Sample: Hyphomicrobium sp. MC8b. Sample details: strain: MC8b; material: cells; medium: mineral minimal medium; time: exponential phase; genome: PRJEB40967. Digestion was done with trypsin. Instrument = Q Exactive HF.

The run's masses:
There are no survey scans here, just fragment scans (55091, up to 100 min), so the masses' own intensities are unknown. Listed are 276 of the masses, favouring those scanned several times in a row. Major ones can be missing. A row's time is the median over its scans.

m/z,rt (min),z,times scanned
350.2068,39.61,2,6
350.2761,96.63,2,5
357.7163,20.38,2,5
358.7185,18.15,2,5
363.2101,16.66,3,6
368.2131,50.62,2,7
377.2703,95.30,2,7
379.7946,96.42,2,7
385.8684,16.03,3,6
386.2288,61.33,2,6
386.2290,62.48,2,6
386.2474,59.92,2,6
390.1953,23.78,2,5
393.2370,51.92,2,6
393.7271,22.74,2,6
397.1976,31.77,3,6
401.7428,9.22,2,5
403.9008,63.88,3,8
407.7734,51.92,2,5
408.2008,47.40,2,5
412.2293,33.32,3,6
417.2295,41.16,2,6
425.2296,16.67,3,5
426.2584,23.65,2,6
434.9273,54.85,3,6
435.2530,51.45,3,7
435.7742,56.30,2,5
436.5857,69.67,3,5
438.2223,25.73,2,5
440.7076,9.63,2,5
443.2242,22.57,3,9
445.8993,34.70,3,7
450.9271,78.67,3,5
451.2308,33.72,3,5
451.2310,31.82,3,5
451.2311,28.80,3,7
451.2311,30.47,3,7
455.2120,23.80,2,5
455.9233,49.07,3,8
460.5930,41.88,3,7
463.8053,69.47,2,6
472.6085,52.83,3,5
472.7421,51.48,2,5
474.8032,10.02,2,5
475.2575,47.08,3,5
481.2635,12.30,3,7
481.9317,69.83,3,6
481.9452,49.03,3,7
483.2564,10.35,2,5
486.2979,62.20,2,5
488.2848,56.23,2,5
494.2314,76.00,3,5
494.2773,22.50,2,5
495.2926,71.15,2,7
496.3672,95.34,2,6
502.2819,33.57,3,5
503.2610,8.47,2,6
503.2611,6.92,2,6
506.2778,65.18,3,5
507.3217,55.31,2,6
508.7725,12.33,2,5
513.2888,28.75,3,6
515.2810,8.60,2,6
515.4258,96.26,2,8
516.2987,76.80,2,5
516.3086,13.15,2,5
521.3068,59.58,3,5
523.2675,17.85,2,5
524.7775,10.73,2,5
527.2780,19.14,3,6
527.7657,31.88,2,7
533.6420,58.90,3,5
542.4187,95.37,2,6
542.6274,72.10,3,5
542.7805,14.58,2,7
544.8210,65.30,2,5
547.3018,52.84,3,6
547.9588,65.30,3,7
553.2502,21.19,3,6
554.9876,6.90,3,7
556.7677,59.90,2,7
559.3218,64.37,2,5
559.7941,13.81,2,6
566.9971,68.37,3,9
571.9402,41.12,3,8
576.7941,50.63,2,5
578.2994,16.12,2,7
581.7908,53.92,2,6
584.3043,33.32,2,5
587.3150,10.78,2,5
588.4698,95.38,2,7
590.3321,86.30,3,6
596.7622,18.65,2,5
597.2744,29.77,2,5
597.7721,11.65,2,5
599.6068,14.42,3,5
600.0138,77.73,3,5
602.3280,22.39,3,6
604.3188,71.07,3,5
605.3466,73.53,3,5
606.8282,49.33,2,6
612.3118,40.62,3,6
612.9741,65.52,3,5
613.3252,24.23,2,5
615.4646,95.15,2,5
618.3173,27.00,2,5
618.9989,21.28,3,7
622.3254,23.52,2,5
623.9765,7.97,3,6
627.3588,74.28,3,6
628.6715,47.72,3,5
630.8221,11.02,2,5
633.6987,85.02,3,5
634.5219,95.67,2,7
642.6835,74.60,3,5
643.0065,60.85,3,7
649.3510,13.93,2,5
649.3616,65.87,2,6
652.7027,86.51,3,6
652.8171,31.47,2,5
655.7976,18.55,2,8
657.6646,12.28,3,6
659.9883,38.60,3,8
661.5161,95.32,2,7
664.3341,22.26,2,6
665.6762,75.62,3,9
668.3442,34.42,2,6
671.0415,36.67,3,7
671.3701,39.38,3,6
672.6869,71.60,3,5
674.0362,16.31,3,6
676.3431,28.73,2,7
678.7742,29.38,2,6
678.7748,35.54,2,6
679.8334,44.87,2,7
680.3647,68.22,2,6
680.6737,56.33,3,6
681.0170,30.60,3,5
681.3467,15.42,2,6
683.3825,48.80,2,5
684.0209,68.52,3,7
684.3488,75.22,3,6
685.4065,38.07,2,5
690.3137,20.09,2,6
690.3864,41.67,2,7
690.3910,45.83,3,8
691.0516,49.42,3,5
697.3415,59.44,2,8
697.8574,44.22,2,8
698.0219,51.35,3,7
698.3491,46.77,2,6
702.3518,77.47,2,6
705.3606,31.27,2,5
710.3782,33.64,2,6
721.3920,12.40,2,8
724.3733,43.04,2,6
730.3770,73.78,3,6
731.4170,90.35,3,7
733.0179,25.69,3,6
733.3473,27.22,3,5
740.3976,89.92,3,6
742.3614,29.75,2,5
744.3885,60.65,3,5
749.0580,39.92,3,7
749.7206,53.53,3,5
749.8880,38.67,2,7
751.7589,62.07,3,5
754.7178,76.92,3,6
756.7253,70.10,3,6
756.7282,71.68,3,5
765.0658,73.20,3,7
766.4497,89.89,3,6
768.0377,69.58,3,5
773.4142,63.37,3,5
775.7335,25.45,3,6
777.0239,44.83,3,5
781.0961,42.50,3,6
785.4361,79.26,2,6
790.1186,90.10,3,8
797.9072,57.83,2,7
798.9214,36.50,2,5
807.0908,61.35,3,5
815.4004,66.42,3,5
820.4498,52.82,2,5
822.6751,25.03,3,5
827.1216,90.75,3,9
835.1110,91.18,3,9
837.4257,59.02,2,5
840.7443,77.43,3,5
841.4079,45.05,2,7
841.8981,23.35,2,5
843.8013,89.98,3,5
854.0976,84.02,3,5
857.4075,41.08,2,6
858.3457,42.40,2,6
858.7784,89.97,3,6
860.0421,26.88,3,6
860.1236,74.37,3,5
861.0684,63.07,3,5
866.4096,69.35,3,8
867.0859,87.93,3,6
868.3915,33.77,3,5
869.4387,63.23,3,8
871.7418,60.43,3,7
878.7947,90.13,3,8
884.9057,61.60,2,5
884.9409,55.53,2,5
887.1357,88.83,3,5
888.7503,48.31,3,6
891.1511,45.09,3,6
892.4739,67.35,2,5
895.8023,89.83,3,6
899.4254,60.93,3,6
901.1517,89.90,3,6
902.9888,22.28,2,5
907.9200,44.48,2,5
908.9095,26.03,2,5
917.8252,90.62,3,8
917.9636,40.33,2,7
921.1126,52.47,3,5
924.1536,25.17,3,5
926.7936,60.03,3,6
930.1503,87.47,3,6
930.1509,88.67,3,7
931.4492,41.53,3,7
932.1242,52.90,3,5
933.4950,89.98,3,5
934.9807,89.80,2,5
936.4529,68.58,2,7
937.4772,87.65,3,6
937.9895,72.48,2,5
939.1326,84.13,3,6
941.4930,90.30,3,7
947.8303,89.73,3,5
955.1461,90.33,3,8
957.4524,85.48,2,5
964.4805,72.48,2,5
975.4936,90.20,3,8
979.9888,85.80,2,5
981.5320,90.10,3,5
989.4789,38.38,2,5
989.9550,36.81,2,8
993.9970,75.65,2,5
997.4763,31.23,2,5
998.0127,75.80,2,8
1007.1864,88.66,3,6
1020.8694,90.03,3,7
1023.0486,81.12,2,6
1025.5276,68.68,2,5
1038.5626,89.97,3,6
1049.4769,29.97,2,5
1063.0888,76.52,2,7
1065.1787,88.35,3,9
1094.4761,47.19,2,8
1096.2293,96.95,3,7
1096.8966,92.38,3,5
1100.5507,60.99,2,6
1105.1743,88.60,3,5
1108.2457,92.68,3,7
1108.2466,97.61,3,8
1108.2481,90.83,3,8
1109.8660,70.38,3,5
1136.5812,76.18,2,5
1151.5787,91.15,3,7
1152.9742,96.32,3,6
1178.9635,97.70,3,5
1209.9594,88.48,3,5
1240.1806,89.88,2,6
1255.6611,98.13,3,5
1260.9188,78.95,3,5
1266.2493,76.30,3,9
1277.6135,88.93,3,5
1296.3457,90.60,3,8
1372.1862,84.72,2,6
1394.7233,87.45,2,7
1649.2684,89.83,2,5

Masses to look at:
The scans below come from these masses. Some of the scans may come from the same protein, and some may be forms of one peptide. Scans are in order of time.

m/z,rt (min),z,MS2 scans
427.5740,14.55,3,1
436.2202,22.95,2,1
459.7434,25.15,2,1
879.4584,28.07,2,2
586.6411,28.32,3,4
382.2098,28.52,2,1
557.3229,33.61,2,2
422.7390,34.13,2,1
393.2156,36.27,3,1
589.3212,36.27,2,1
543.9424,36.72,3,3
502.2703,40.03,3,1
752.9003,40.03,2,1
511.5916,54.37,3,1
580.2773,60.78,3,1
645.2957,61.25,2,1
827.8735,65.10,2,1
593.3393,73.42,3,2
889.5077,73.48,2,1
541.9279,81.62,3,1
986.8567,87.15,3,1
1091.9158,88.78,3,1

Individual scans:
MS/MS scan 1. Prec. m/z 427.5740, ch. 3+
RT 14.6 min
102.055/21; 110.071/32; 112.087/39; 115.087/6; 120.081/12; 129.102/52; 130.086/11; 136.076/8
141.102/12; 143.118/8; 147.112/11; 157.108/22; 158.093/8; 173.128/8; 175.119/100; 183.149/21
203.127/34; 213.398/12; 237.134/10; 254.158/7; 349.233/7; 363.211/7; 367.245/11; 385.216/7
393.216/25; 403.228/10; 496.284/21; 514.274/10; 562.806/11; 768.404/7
Plausible peptides:
* RPIEPERIDR - 99%
Source protein: Transcriptional repressor NrdR (nrdR, A0A1I7NF97, Hyphomicrobium facile)
What each peak is:
175.119  y1
403.228  y3
393.216  y6^2+
514.274  y8^2+
562.806  y9^2+
254.158  b2
367.245  b3
496.284  b4
157.108  y1-H2O
158.093  y1-NH3
385.216  y3-H2O
768.404  y6-NH3
237.134  b2-NH3
349.233  b3-H2O
102.055  immonium E
112.087  immonium R-NH3

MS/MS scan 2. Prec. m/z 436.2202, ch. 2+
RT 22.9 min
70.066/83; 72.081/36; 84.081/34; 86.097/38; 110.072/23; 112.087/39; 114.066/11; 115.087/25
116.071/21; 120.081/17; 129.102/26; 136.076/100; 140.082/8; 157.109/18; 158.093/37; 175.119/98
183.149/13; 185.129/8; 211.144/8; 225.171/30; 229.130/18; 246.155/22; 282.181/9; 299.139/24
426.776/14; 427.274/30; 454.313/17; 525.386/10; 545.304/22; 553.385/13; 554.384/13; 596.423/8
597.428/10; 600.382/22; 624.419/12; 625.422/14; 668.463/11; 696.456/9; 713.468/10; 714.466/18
Plausible peptides:
* YYAVEAR - 90%
Source protein: a variant or close relative of Bifunctional protein PutA (SAMN04488557_0955, A0A1I7N0Q7, Hyphomicrobium facile)
What each peak is:
175.119  y1
246.155  y2
545.304  y5
157.109  y1-H2O
158.093  y1-NH3
229.130  y2-NH3
299.139  a2
72.081  immonium V
112.087  immonium R-NH3
136.076  immonium Y

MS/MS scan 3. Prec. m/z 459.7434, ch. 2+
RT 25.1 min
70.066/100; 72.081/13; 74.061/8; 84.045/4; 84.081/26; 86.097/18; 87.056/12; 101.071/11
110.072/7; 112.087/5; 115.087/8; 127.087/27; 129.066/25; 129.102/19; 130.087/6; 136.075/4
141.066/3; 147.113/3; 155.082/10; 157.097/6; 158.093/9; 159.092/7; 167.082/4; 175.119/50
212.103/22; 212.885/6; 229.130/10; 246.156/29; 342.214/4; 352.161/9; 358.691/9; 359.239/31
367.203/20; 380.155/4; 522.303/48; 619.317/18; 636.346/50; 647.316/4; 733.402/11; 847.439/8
Plausible peptides:
* AGGPNYLAR - 99%
Source protein: Bifunctional protein PutA (SAMN04488557_0955, A0A1I7N0Q7, Hyphomicrobium facile)
What each peak is:
175.119  y1
246.156  y2
359.239  y3
522.303  y4
636.346  y5
733.402  y6
367.203  y6^2+
847.439  y8
129.066  b2
229.130  y2-NH3
342.214  y3-NH3
619.317  y5-NH3
358.691  y6-NH3^2+
380.155  b5-NH3
101.071  a2
158.093  a3
127.087  internal-GP-CO
155.082  internal-GP
212.103  internal-PN
70.066  immonium P
86.097  immonium L/I
87.056  immonium N
112.087  immonium R-NH3
136.075  immonium Y

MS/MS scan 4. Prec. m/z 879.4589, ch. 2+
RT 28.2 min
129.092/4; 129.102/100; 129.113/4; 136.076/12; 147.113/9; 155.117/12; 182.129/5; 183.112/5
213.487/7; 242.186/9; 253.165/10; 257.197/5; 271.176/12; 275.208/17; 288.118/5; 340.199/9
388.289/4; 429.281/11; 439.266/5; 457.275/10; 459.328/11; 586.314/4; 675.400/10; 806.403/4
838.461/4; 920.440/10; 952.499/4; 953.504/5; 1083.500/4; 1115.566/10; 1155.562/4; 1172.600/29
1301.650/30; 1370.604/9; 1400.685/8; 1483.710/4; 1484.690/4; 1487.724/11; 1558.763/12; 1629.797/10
Plausible peptides: none found

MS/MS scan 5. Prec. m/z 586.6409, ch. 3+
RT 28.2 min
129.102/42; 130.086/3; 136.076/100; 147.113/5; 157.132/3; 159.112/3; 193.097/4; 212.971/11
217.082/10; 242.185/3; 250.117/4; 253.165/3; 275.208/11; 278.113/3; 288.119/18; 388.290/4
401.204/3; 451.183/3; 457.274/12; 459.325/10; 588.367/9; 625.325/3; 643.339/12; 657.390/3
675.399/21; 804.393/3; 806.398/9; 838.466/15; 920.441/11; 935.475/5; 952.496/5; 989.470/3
Plausible peptides: none found

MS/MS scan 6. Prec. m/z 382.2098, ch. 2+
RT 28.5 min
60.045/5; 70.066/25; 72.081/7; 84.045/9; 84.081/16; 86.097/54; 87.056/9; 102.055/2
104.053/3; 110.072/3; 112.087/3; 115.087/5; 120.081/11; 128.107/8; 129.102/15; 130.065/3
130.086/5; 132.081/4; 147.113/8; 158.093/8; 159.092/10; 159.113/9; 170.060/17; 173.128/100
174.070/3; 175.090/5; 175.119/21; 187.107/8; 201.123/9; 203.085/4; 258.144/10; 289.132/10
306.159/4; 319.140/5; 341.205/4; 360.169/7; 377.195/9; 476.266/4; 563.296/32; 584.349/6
Plausible peptides:
* SISVAMR - 90%
Source protein: Transcriptional repressor NrdR (nrdR, A0A1I7NF97, Hyphomicrobium facile)
What each peak is:
175.119  y1
306.159  y2
377.195  y3
476.266  y4
563.296  y5
201.123  b2
158.093  y1-NH3
289.132  y2-NH3
360.169  y3-NH3
60.045  a1
173.128  a2
159.113  internal-SV-CO
175.090  internal-AM-CO
187.107  internal-SV
203.085  internal-AM
258.144  internal-SVA
72.081  immonium V
86.097  immonium L/I
104.053  immonium M
112.087  immonium R-NH3

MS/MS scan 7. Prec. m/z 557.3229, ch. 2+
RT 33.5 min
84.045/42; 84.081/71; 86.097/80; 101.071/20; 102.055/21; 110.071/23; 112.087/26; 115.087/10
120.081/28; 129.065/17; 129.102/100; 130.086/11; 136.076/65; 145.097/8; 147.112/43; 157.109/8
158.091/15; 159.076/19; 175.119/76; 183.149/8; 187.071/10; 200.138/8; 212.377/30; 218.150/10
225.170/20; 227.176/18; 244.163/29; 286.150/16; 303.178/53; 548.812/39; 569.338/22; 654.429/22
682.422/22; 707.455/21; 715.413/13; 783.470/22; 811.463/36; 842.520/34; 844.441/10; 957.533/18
Plausible peptides:
* RLELGIEQR - 99%
Source protein: Uncharacterized conserved protein, circularly permuted ATPgrasp superfamily (SAMN04488557_3098, A0A1I7NRK5, Hyphomicrobium facile)
What each peak is:
175.119  y1
303.178  y2
715.413  y6
844.441  y7
957.533  y8
569.338  b5
682.422  b6
811.463  b7
157.109  y1-H2O
158.091  y1-NH3
286.150  y2-NH3
654.429  a6
783.470  a7
548.812  prec-NH3^2+
84.045  immonium E-H2O
86.097  immonium L/I
101.071  immonium Q
102.055  immonium E
112.087  immonium R-NH3

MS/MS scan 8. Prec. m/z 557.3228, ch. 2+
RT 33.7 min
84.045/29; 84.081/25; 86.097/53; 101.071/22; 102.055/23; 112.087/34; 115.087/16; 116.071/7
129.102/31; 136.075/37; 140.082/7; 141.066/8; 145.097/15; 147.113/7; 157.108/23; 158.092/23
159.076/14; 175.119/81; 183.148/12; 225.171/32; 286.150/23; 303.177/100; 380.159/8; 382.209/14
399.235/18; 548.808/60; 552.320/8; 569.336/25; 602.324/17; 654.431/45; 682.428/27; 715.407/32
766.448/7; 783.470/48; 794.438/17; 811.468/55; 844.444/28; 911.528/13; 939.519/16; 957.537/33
The same precursor as scan 7 and at about the same time. The peaks in common include scan 7's b5, b6, b7, y1, y2, y6, y7 and y8.
Plausible peptides:
* RLELGIEQR - 99%
Source protein: Uncharacterized conserved protein, circularly permuted ATPgrasp superfamily (SAMN04488557_3098, A0A1I7NRK5, Hyphomicrobium facile)
What each peak is:
175.119  y1
303.177  y2
602.324  y5
715.407  y6
844.444  y7
957.537  y8
399.235  b3
569.336  b5
682.428  b6
811.468  b7
939.519  b8
157.108  y1-H2O
158.092  y1-NH3
286.150  y2-NH3
382.209  b3-NH3
552.320  b5-NH3
794.438  b7-NH3
654.431  a6
783.470  a7
911.528  a8
548.808  prec-NH3^2+
84.045  immonium E-H2O
86.097  immonium L/I
101.071  immonium Q
102.055  immonium E
112.087  immonium R-NH3

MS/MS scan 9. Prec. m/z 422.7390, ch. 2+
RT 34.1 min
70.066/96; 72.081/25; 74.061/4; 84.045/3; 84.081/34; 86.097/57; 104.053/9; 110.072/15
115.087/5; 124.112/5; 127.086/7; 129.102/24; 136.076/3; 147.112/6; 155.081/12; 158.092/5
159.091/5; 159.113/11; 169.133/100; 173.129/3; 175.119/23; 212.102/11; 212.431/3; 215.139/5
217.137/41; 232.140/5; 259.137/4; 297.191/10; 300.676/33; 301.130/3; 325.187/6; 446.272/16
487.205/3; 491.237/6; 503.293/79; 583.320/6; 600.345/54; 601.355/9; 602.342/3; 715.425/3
Plausible peptides:
* LMPGGLTR - 85%
Source protein: Uncharacterized conserved protein, circularly permuted ATPgrasp superfamily (SAMN04488557_3098, A0A1I7NRK5, Hyphomicrobium facile)
What each peak is:
175.119  y1
446.272  y4
503.293  y5
600.345  y6
300.676  y6^2+
158.092  y1-NH3
259.137  y2-NH3
583.320  y6-NH3
217.137  a2
127.086  internal-PG-CO
155.081  internal-PG
212.102  internal-PGG
215.139  internal-LT
325.187  internal-PGGL
70.066  immonium P
74.061  immonium T
86.097  immonium L/I
104.053  immonium M

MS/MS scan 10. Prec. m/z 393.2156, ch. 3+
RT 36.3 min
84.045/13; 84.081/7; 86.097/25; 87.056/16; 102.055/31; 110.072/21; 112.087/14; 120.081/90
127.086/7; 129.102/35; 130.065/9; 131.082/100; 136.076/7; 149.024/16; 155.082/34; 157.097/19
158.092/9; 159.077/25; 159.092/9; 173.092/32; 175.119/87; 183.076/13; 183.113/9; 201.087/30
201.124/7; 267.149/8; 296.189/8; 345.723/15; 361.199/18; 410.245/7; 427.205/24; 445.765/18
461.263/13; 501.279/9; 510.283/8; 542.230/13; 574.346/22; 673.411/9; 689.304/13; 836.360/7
Plausible peptides:
* SAEAEVLFRR - 99%
Source protein: Uncharacterized conserved protein, circularly permuted ATPgrasp superfamily (SAMN04488557_3098, A0A1I7NRK5, Hyphomicrobium facile)
What each peak is:
175.119  y1
296.189  y4^2+
345.723  y5^2+
410.245  y6^2+
445.765  y7^2+
510.283  y8^2+
159.077  b2
158.092  y1-NH3
461.263  y3-NH3
574.346  y4-NH3
673.411  y5-NH3
501.279  y8-H2O^2+
131.082  a2
173.092  internal-AE-CO
183.076  internal-AE-H2O
201.087  internal-AE
84.045  immonium E-H2O
86.097  immonium L/I
102.055  immonium E
112.087  immonium R-NH3
120.081  immonium F

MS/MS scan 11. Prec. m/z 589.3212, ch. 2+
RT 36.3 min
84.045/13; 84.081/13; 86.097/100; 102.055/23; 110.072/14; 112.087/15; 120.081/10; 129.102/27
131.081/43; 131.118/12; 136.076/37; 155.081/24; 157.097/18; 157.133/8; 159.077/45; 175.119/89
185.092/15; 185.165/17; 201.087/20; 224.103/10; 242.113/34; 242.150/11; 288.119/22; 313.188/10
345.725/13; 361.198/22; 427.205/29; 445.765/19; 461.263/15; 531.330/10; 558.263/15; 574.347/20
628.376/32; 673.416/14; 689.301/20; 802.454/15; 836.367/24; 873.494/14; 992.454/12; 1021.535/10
Same neutral mass as scan 10, at another charge and at about the same time. Shared peaks include scan 10's b2, y1, y5^2+ and y7^2+.
Plausible peptides:
* SAEAEVLFRR - 90%
Source protein: Uncharacterized conserved protein, circularly permuted ATPgrasp superfamily (SAMN04488557_3098, A0A1I7NRK5, Hyphomicrobium facile)
What each peak is:
175.119  y1
345.725  y5^2+
445.765  y7^2+
159.077  b2
288.119  b3
461.263  y3-NH3
574.347  y4-NH3
673.416  y5-NH3
802.454  y6-NH3
873.494  y7-NH3
131.081  a2
201.087  internal-AE
84.045  immonium E-H2O
86.097  immonium L/I
102.055  immonium E
112.087  immonium R-NH3
120.081  immonium F
Likely co-fragmented peptide: SPGVFFDHDR [z=2] - b2 185.092, b3 242.113, y3 427.205, y5 689.301, y6 836.367, y8 992.454

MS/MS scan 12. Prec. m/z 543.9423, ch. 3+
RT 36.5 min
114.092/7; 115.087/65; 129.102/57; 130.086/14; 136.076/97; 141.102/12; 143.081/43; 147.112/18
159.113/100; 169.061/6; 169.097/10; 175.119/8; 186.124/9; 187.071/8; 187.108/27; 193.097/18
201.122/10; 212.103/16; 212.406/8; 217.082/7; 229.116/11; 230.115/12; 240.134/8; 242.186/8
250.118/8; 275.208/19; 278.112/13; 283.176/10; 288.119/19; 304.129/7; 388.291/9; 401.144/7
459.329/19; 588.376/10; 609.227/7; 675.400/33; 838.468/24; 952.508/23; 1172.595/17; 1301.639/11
Plausible peptides: unassigned

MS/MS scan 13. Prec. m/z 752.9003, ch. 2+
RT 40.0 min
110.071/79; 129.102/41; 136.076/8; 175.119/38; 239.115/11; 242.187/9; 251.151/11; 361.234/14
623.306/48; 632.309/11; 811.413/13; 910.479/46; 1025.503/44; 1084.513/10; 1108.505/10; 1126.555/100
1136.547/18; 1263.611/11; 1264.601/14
Plausible peptides:
* KLHTDVSYLAAMR - 99%
Source protein: Bifunctional protein PutA (SAMN04488557_0955, A0A1I7N0Q7, Hyphomicrobium facile)
What each peak is:
175.119  y1
811.413  y7
910.479  y8
1025.503  y9
1126.555  y10
1263.611  y11
632.309  y11^2+
242.187  b2
623.306  y11-H2O^2+
361.234  b3-H2O
239.115  internal-HT
251.151  internal-LH
110.071  immonium H
136.076  immonium Y

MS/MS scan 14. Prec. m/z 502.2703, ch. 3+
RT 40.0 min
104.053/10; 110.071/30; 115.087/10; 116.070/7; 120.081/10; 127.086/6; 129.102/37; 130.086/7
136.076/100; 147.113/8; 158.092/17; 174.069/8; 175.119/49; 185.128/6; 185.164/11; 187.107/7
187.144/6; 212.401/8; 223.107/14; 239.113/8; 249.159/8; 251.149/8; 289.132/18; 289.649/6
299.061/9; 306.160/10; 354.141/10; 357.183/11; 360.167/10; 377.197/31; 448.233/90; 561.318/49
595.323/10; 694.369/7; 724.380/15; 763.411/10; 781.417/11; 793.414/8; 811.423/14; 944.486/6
Plausible peptides:
* KLHTDVSYLAAMR - 99%
Source protein: Bifunctional protein PutA (SAMN04488557_0955, A0A1I7N0Q7, Hyphomicrobium facile)
What each peak is:
175.119  y1
306.160  y2
377.197  y3
448.233  y4
561.318  y5
724.380  y6
811.423  y7
595.323  b5
781.417  b7
944.486  b8
158.092  y1-NH3
289.132  y2-NH3
360.167  y3-NH3
793.414  y7-H2O
289.649  b5-NH3^2+
763.411  b7-H2O
185.128  internal-LA
187.107  internal-VS
239.113  internal-HT
251.149  internal-LH
354.141  internal-HTD
104.053  immonium M
110.071  immonium H
136.076  immonium Y

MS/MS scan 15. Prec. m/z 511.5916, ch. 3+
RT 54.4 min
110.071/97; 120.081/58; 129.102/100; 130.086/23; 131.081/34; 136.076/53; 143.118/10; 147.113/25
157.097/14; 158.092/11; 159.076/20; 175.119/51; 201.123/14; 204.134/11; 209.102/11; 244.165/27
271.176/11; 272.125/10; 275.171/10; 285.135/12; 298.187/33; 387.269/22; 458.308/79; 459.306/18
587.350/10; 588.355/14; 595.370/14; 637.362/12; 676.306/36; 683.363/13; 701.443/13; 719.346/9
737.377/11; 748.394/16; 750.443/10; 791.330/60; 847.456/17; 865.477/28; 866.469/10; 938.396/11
Plausible peptides:
* DFRDAADFHAVLR - 99%
Source protein: a variant or close relative of Transcriptional repressor NrdR (nrdR, A0A1I7NF97, Hyphomicrobium facile)
What each peak is:
175.119  y1
387.269  y3
458.308  y4
595.370  y5
298.187  y5^2+
676.306  b6
791.330  b7
938.396  b8
158.092  y1-NH3
271.176  y2-NH3
209.102  internal-HA
285.135  internal-FH
110.071  immonium H
120.081  immonium F

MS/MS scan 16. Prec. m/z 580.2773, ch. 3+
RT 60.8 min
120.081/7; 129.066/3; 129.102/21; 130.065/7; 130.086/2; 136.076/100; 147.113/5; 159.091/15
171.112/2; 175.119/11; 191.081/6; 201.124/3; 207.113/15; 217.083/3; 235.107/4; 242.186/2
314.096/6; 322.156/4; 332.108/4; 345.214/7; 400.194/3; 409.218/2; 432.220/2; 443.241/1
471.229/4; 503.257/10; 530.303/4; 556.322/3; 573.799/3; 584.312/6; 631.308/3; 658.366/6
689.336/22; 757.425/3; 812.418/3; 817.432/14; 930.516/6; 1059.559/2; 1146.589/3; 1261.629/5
Plausible peptides:
* GAYWDSEIKWAQER - 99%
Source protein: Bifunctional protein PutA (SAMN04488557_0955, A0A1I7N0Q7, Hyphomicrobium facile)
What each peak is:
175.119  y1
432.220  y3
503.257  y4
689.336  y5
817.432  y6
409.218  y6^2+
930.516  y7
1059.559  y8
1146.589  y9
573.799  y9^2+
631.308  y10^2+
129.066  b2
207.113  internal-AY-CO
217.083  internal-SE
235.107  internal-AY
242.186  internal-IK
314.096  internal-DSE-H2O
332.108  internal-DSE
136.076  immonium Y
159.091  immonium W

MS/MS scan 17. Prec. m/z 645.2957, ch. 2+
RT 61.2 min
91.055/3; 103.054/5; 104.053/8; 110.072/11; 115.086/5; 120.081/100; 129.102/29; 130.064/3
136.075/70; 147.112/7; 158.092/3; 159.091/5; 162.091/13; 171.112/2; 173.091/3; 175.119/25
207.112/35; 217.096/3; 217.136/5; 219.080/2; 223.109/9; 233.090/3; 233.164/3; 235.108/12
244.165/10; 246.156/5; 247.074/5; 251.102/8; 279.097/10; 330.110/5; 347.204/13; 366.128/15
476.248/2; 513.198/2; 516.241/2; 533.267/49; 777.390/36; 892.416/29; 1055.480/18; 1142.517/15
Plausible peptides:
* FSYDM(ox)LGE(me)AAR - 85%
Source protein: Bifunctional protein PutA (SAMN04488557_0955, A0A1I7N0Q7, Hyphomicrobium facile)
What each peak is:
175.119  y1
246.156  y2
777.390  y7
892.416  y8
1055.480  y9
1142.517  y10
235.108  b2
513.198  b4
158.092  y1-NH3
217.096  b2-H2O
207.112  a2
171.112  internal-LG
223.109  internal-SY-CO
233.090  internal-SY-H2O
251.102  internal-SY
279.097  internal-YD
366.128  internal-SYD
104.053  immonium M
120.081  immonium F
136.075  immonium Y

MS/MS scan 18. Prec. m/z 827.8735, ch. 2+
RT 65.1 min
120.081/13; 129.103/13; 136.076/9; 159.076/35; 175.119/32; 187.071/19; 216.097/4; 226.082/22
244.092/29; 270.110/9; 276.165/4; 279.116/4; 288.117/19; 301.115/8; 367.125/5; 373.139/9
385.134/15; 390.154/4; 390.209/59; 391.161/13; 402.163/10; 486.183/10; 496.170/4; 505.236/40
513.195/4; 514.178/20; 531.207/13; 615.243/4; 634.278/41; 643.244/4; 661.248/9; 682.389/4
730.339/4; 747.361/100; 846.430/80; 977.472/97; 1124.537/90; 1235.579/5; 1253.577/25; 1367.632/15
Plausible peptides:
* TGENEFMVLEDNTR - 99%
Source protein: Uncharacterized conserved protein, circularly permuted ATPgrasp superfamily (SAMN04488557_3098, A0A1I7NRK5, Hyphomicrobium facile)
What each peak is:
175.119  y1
276.165  y2
390.209  y3
505.236  y4
634.278  y5
747.361  y6
846.430  y7
977.472  y8
1124.537  y9
1253.577  y10
1367.632  y11
159.076  b2
288.117  b3
402.163  b4
531.207  b5
730.339  y6-NH3
1235.579  y10-H2O
270.110  b3-H2O
385.134  b4-NH3
513.195  b5-H2O
514.178  b5-NH3
661.248  b6-NH3
187.071  internal-GE
216.097  internal-NT
226.082  internal-EN-H2O
244.092  internal-EN
279.116  internal-FM
301.115  internal-GEN
391.161  internal-NEF
120.081  immonium F

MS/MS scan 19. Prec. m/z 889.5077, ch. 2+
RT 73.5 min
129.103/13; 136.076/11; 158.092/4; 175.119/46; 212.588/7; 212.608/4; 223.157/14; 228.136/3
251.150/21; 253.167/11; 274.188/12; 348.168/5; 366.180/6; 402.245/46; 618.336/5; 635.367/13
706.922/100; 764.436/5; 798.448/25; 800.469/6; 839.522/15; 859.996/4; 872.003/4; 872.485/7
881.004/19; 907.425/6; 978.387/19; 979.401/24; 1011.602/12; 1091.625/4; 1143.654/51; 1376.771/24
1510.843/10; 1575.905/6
Plausible peptides:
* HLDLRPFVLIGDQVR - 99%
Source protein: Uncharacterized conserved protein, circularly permuted ATPgrasp superfamily (SAMN04488557_3098, A0A1I7NRK5, Hyphomicrobium facile)
What each peak is:
175.119  y1
274.188  y2
402.245  y3
800.469  y7
1143.654  y10
706.922  y12^2+
764.436  y13^2+
251.150  b2
366.180  b3
635.367  b5
1091.625  b9
1376.771  b12
158.092  y1-NH3
1510.843  y13-NH3
348.168  b3-H2O
618.336  b5-NH3
223.157  a2
881.004  prec-NH3^2+
228.136  internal-QV

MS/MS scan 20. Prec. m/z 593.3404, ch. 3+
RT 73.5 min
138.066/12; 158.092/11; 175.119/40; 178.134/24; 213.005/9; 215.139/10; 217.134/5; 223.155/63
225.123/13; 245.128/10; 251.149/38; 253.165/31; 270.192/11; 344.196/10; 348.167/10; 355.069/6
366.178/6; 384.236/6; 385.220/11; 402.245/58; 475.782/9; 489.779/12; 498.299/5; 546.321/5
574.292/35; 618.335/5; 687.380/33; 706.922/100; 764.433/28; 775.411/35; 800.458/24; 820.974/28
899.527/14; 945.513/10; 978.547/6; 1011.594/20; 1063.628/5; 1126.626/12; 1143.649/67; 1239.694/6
Same neutral mass as scan 19, in a different charge state and at about the same time. Recurring here: scan 19's b2, b3, y1, y3, y7, y10, y12^2+ and y13^2+.
Plausible peptides:
* HLDLRPFVLIGDQVR - 99%
Source protein: Uncharacterized conserved protein, circularly permuted ATPgrasp superfamily (SAMN04488557_3098, A0A1I7NRK5, Hyphomicrobium facile)
What each peak is:
175.119  y1
402.245  y3
574.292  y5
687.380  y6
344.196  y6^2+
800.458  y7
899.527  y8
1143.649  y10
706.922  y12^2+
764.433  y13^2+
820.974  y14^2+
251.149  b2
366.178  b3
978.547  b8
489.779  b8^2+
546.321  b9^2+
158.092  y1-NH3
384.236  y3-H2O
385.220  y3-NH3
1126.626  y10-NH3
348.167  b3-H2O
618.335  b5-NH3
223.155  a2
217.134  internal-PF-CO
245.128  internal-PF
270.192  internal-LR
498.299  internal-LDLR

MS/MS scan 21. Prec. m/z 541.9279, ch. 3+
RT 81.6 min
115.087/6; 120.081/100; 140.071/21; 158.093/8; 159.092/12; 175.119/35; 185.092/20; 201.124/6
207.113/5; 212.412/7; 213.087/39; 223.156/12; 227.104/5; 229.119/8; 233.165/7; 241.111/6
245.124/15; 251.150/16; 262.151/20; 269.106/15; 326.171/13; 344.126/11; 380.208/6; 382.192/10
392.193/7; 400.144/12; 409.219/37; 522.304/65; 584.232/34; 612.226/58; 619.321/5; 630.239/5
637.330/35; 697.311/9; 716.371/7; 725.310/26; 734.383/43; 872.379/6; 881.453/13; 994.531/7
Plausible peptides:
* ETMMHLFPDLFSR - 99%
Source protein: Uncharacterized conserved protein, circularly permuted ATPgrasp superfamily (SAMN04488557_3098, A0A1I7NRK5, Hyphomicrobium facile)
What each peak is:
175.119  y1
262.151  y2
409.219  y3
522.304  y4
637.330  y5
734.383  y6
881.453  y7
994.531  y8
630.239  b5
158.093  y1-NH3
245.124  y2-NH3
392.193  y3-NH3
619.321  y5-H2O
716.371  y6-H2O
213.087  b2-H2O
344.126  b3-H2O
612.226  b5-H2O
725.310  b6-H2O
872.379  b7-H2O
201.124  internal-DL-CO
223.156  internal-HL-CO
229.119  internal-DL
241.111  internal-MH-CO
251.150  internal-HL
269.106  internal-MH
326.171  internal-PDL
382.192  internal-MHL
400.144  internal-MMH
120.081  immonium F

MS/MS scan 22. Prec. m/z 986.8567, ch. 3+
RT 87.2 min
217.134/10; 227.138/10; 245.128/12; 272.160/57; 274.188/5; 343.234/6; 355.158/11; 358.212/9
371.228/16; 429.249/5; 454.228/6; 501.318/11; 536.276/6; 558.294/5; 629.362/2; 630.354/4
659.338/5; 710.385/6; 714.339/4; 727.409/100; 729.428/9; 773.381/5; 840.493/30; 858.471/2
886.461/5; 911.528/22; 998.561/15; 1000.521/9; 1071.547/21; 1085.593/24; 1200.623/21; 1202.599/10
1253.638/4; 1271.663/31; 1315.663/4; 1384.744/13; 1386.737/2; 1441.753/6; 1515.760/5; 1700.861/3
Plausible peptides:
* GAIIP(ox)FIAETGGINAMIADSSALPEQVVR selected as M+2 - 85%
Source protein: a variant or close relative of Bifunctional protein PutA (SAMN04488557_0955, A0A1I7N0Q7, Hyphomicrobium facile)
What each peak is:
274.188  y2
501.318  y4
630.354  y5
727.409  y6
840.493  y7
911.528  y8
998.561  y9
1085.593  y10
1200.623  y11
1271.663  y12
1384.744  y13
1515.760  y14
1700.861  y16
1441.753  b15
710.385  y6-NH3
1253.638  y12-H2O
227.138  internal-IP(ox)
272.160  internal-SAL
355.158  internal-PEQ
454.228  internal-PEQV

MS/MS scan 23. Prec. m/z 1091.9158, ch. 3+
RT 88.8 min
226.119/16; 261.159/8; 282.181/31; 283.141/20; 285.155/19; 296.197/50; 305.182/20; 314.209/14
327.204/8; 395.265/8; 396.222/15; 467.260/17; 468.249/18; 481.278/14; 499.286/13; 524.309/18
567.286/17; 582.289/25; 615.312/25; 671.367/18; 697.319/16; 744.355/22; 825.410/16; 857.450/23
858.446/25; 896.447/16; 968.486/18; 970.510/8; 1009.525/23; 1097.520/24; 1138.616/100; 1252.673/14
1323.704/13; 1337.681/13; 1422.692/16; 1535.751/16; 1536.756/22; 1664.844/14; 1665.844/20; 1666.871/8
Plausible peptides:
* VTIVNAPGAGIADDKAIYSYIPAIIEFYTGK selected as M+3 - 60%
* VTIVN(deam)APGAGIADDKAIYSYIPAIIEFYTGK selected as M+2 - 30%
Source protein: Uncharacterized conserved protein, circularly permuted ATPgrasp superfamily (SAMN04488557_3098, A0A1I7NRK5, Hyphomicrobium facile)
What each peak is (first sequence):
305.182  y3
468.249  y4
615.312  y5
744.355  y6
857.450  y7
970.510  y8
1138.616  y10
1664.844  y14
314.209  b3
296.197  b3-H2O
395.265  b4-H2O
226.119  internal-APG
282.181  internal-IPA
283.141  internal-NAP
285.155  internal-VNA
327.204  internal-IVN
396.222  internal-PGAGI
467.260  internal-PGAGIA
524.309  internal-PAIIE
858.446  y7 M+1
1665.844  y14 M+1

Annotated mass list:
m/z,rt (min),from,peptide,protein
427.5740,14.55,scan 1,RPIEPERIDR,nrdR
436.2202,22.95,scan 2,YYAVEAR,a variant or close relative of Bifunctional protein PutA (A0A1I7N0Q7)
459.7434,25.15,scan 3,AGGPNYLAR,Bifunctional protein PutA (A0A1I7N0Q7)
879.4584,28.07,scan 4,no label,-
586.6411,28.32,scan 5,no label,-
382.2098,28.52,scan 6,SISVAMR,nrdR
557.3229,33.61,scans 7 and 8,RLELGIEQR,"Uncharacterized conserved protein, circularly permuted ATPgrasp superfamily (A0A1I7NRK5)"
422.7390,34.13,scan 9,LMPGGLTR,"Uncharacterized conserved protein, circularly permuted ATPgrasp superfamily (A0A1I7NRK5)"
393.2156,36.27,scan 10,SAEAEVLFRR,"Uncharacterized conserved protein, circularly permuted ATPgrasp superfamily (A0A1I7NRK5)"
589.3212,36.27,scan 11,SAEAEVLFRR,"Uncharacterized conserved protein, circularly permuted ATPgrasp superfamily (A0A1I7NRK5)"
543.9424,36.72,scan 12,no label,-
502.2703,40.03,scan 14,KLHTDVSYLAAMR,Bifunctional protein PutA (A0A1I7N0Q7)
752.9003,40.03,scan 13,KLHTDVSYLAAMR,Bifunctional protein PutA (A0A1I7N0Q7)
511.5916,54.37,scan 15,DFRDAADFHAVLR,a variant or close relative of nrdR
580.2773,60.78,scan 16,GAYWDSEIKWAQER,Bifunctional protein PutA (A0A1I7N0Q7)
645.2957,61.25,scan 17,FSYDM(ox)LGE(me)AAR,Bifunctional protein PutA (A0A1I7N0Q7)
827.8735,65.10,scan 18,TGENEFMVLEDNTR,"Uncharacterized conserved protein, circularly permuted ATPgrasp superfamily (A0A1I7NRK5)"
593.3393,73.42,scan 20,HLDLRPFVLIGDQVR,"Uncharacterized conserved protein, circularly permuted ATPgrasp superfamily (A0A1I7NRK5)"
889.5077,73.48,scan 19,HLDLRPFVLIGDQVR,"Uncharacterized conserved protein, circularly permuted ATPgrasp superfamily (A0A1I7NRK5)"
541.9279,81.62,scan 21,ETMMHLFPDLFSR,"Uncharacterized conserved protein, circularly permuted ATPgrasp superfamily (A0A1I7NRK5)"
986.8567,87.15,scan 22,GAIIP(ox)FIAETGGINAMIADSSALPEQVVR selected as M+2,a variant or close relative of Bifunctional protein PutA (A0A1I7N0Q7)
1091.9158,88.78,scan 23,VTIVNAPGAGIADDKAIYSYIPAIIEFYTGK selected as M+3 (uncertain),"Uncharacterized conserved protein, circularly permuted ATPgrasp superfamily (A0A1I7NRK5)"

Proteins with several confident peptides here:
- Scans 1, 6 and 15: 3 peptides of Transcriptional repressor NrdR (nrdR, A0A1I7NF97, Hyphomicrobium facile) or of its close relatives.
- Scans 2, 3, 13, 14, 16, 17 and 22: 6 peptides of Bifunctional protein PutA (SAMN04488557_0955, A0A1I7N0Q7, Hyphomicrobium facile) or of its close relatives.
- Scans 7, 8, 9, 10, 11, 18, 19, 20, 21 and 23: 7 peptides of Uncharacterized conserved protein, circularly permuted ATPgrasp superfamily (SAMN04488557_3098, A0A1I7NRK5, Hyphomicrobium facile). These scans cover residues 38-47, 81-89, 148-161, 174-186, 304-334 and 423-445 of its 471 residues.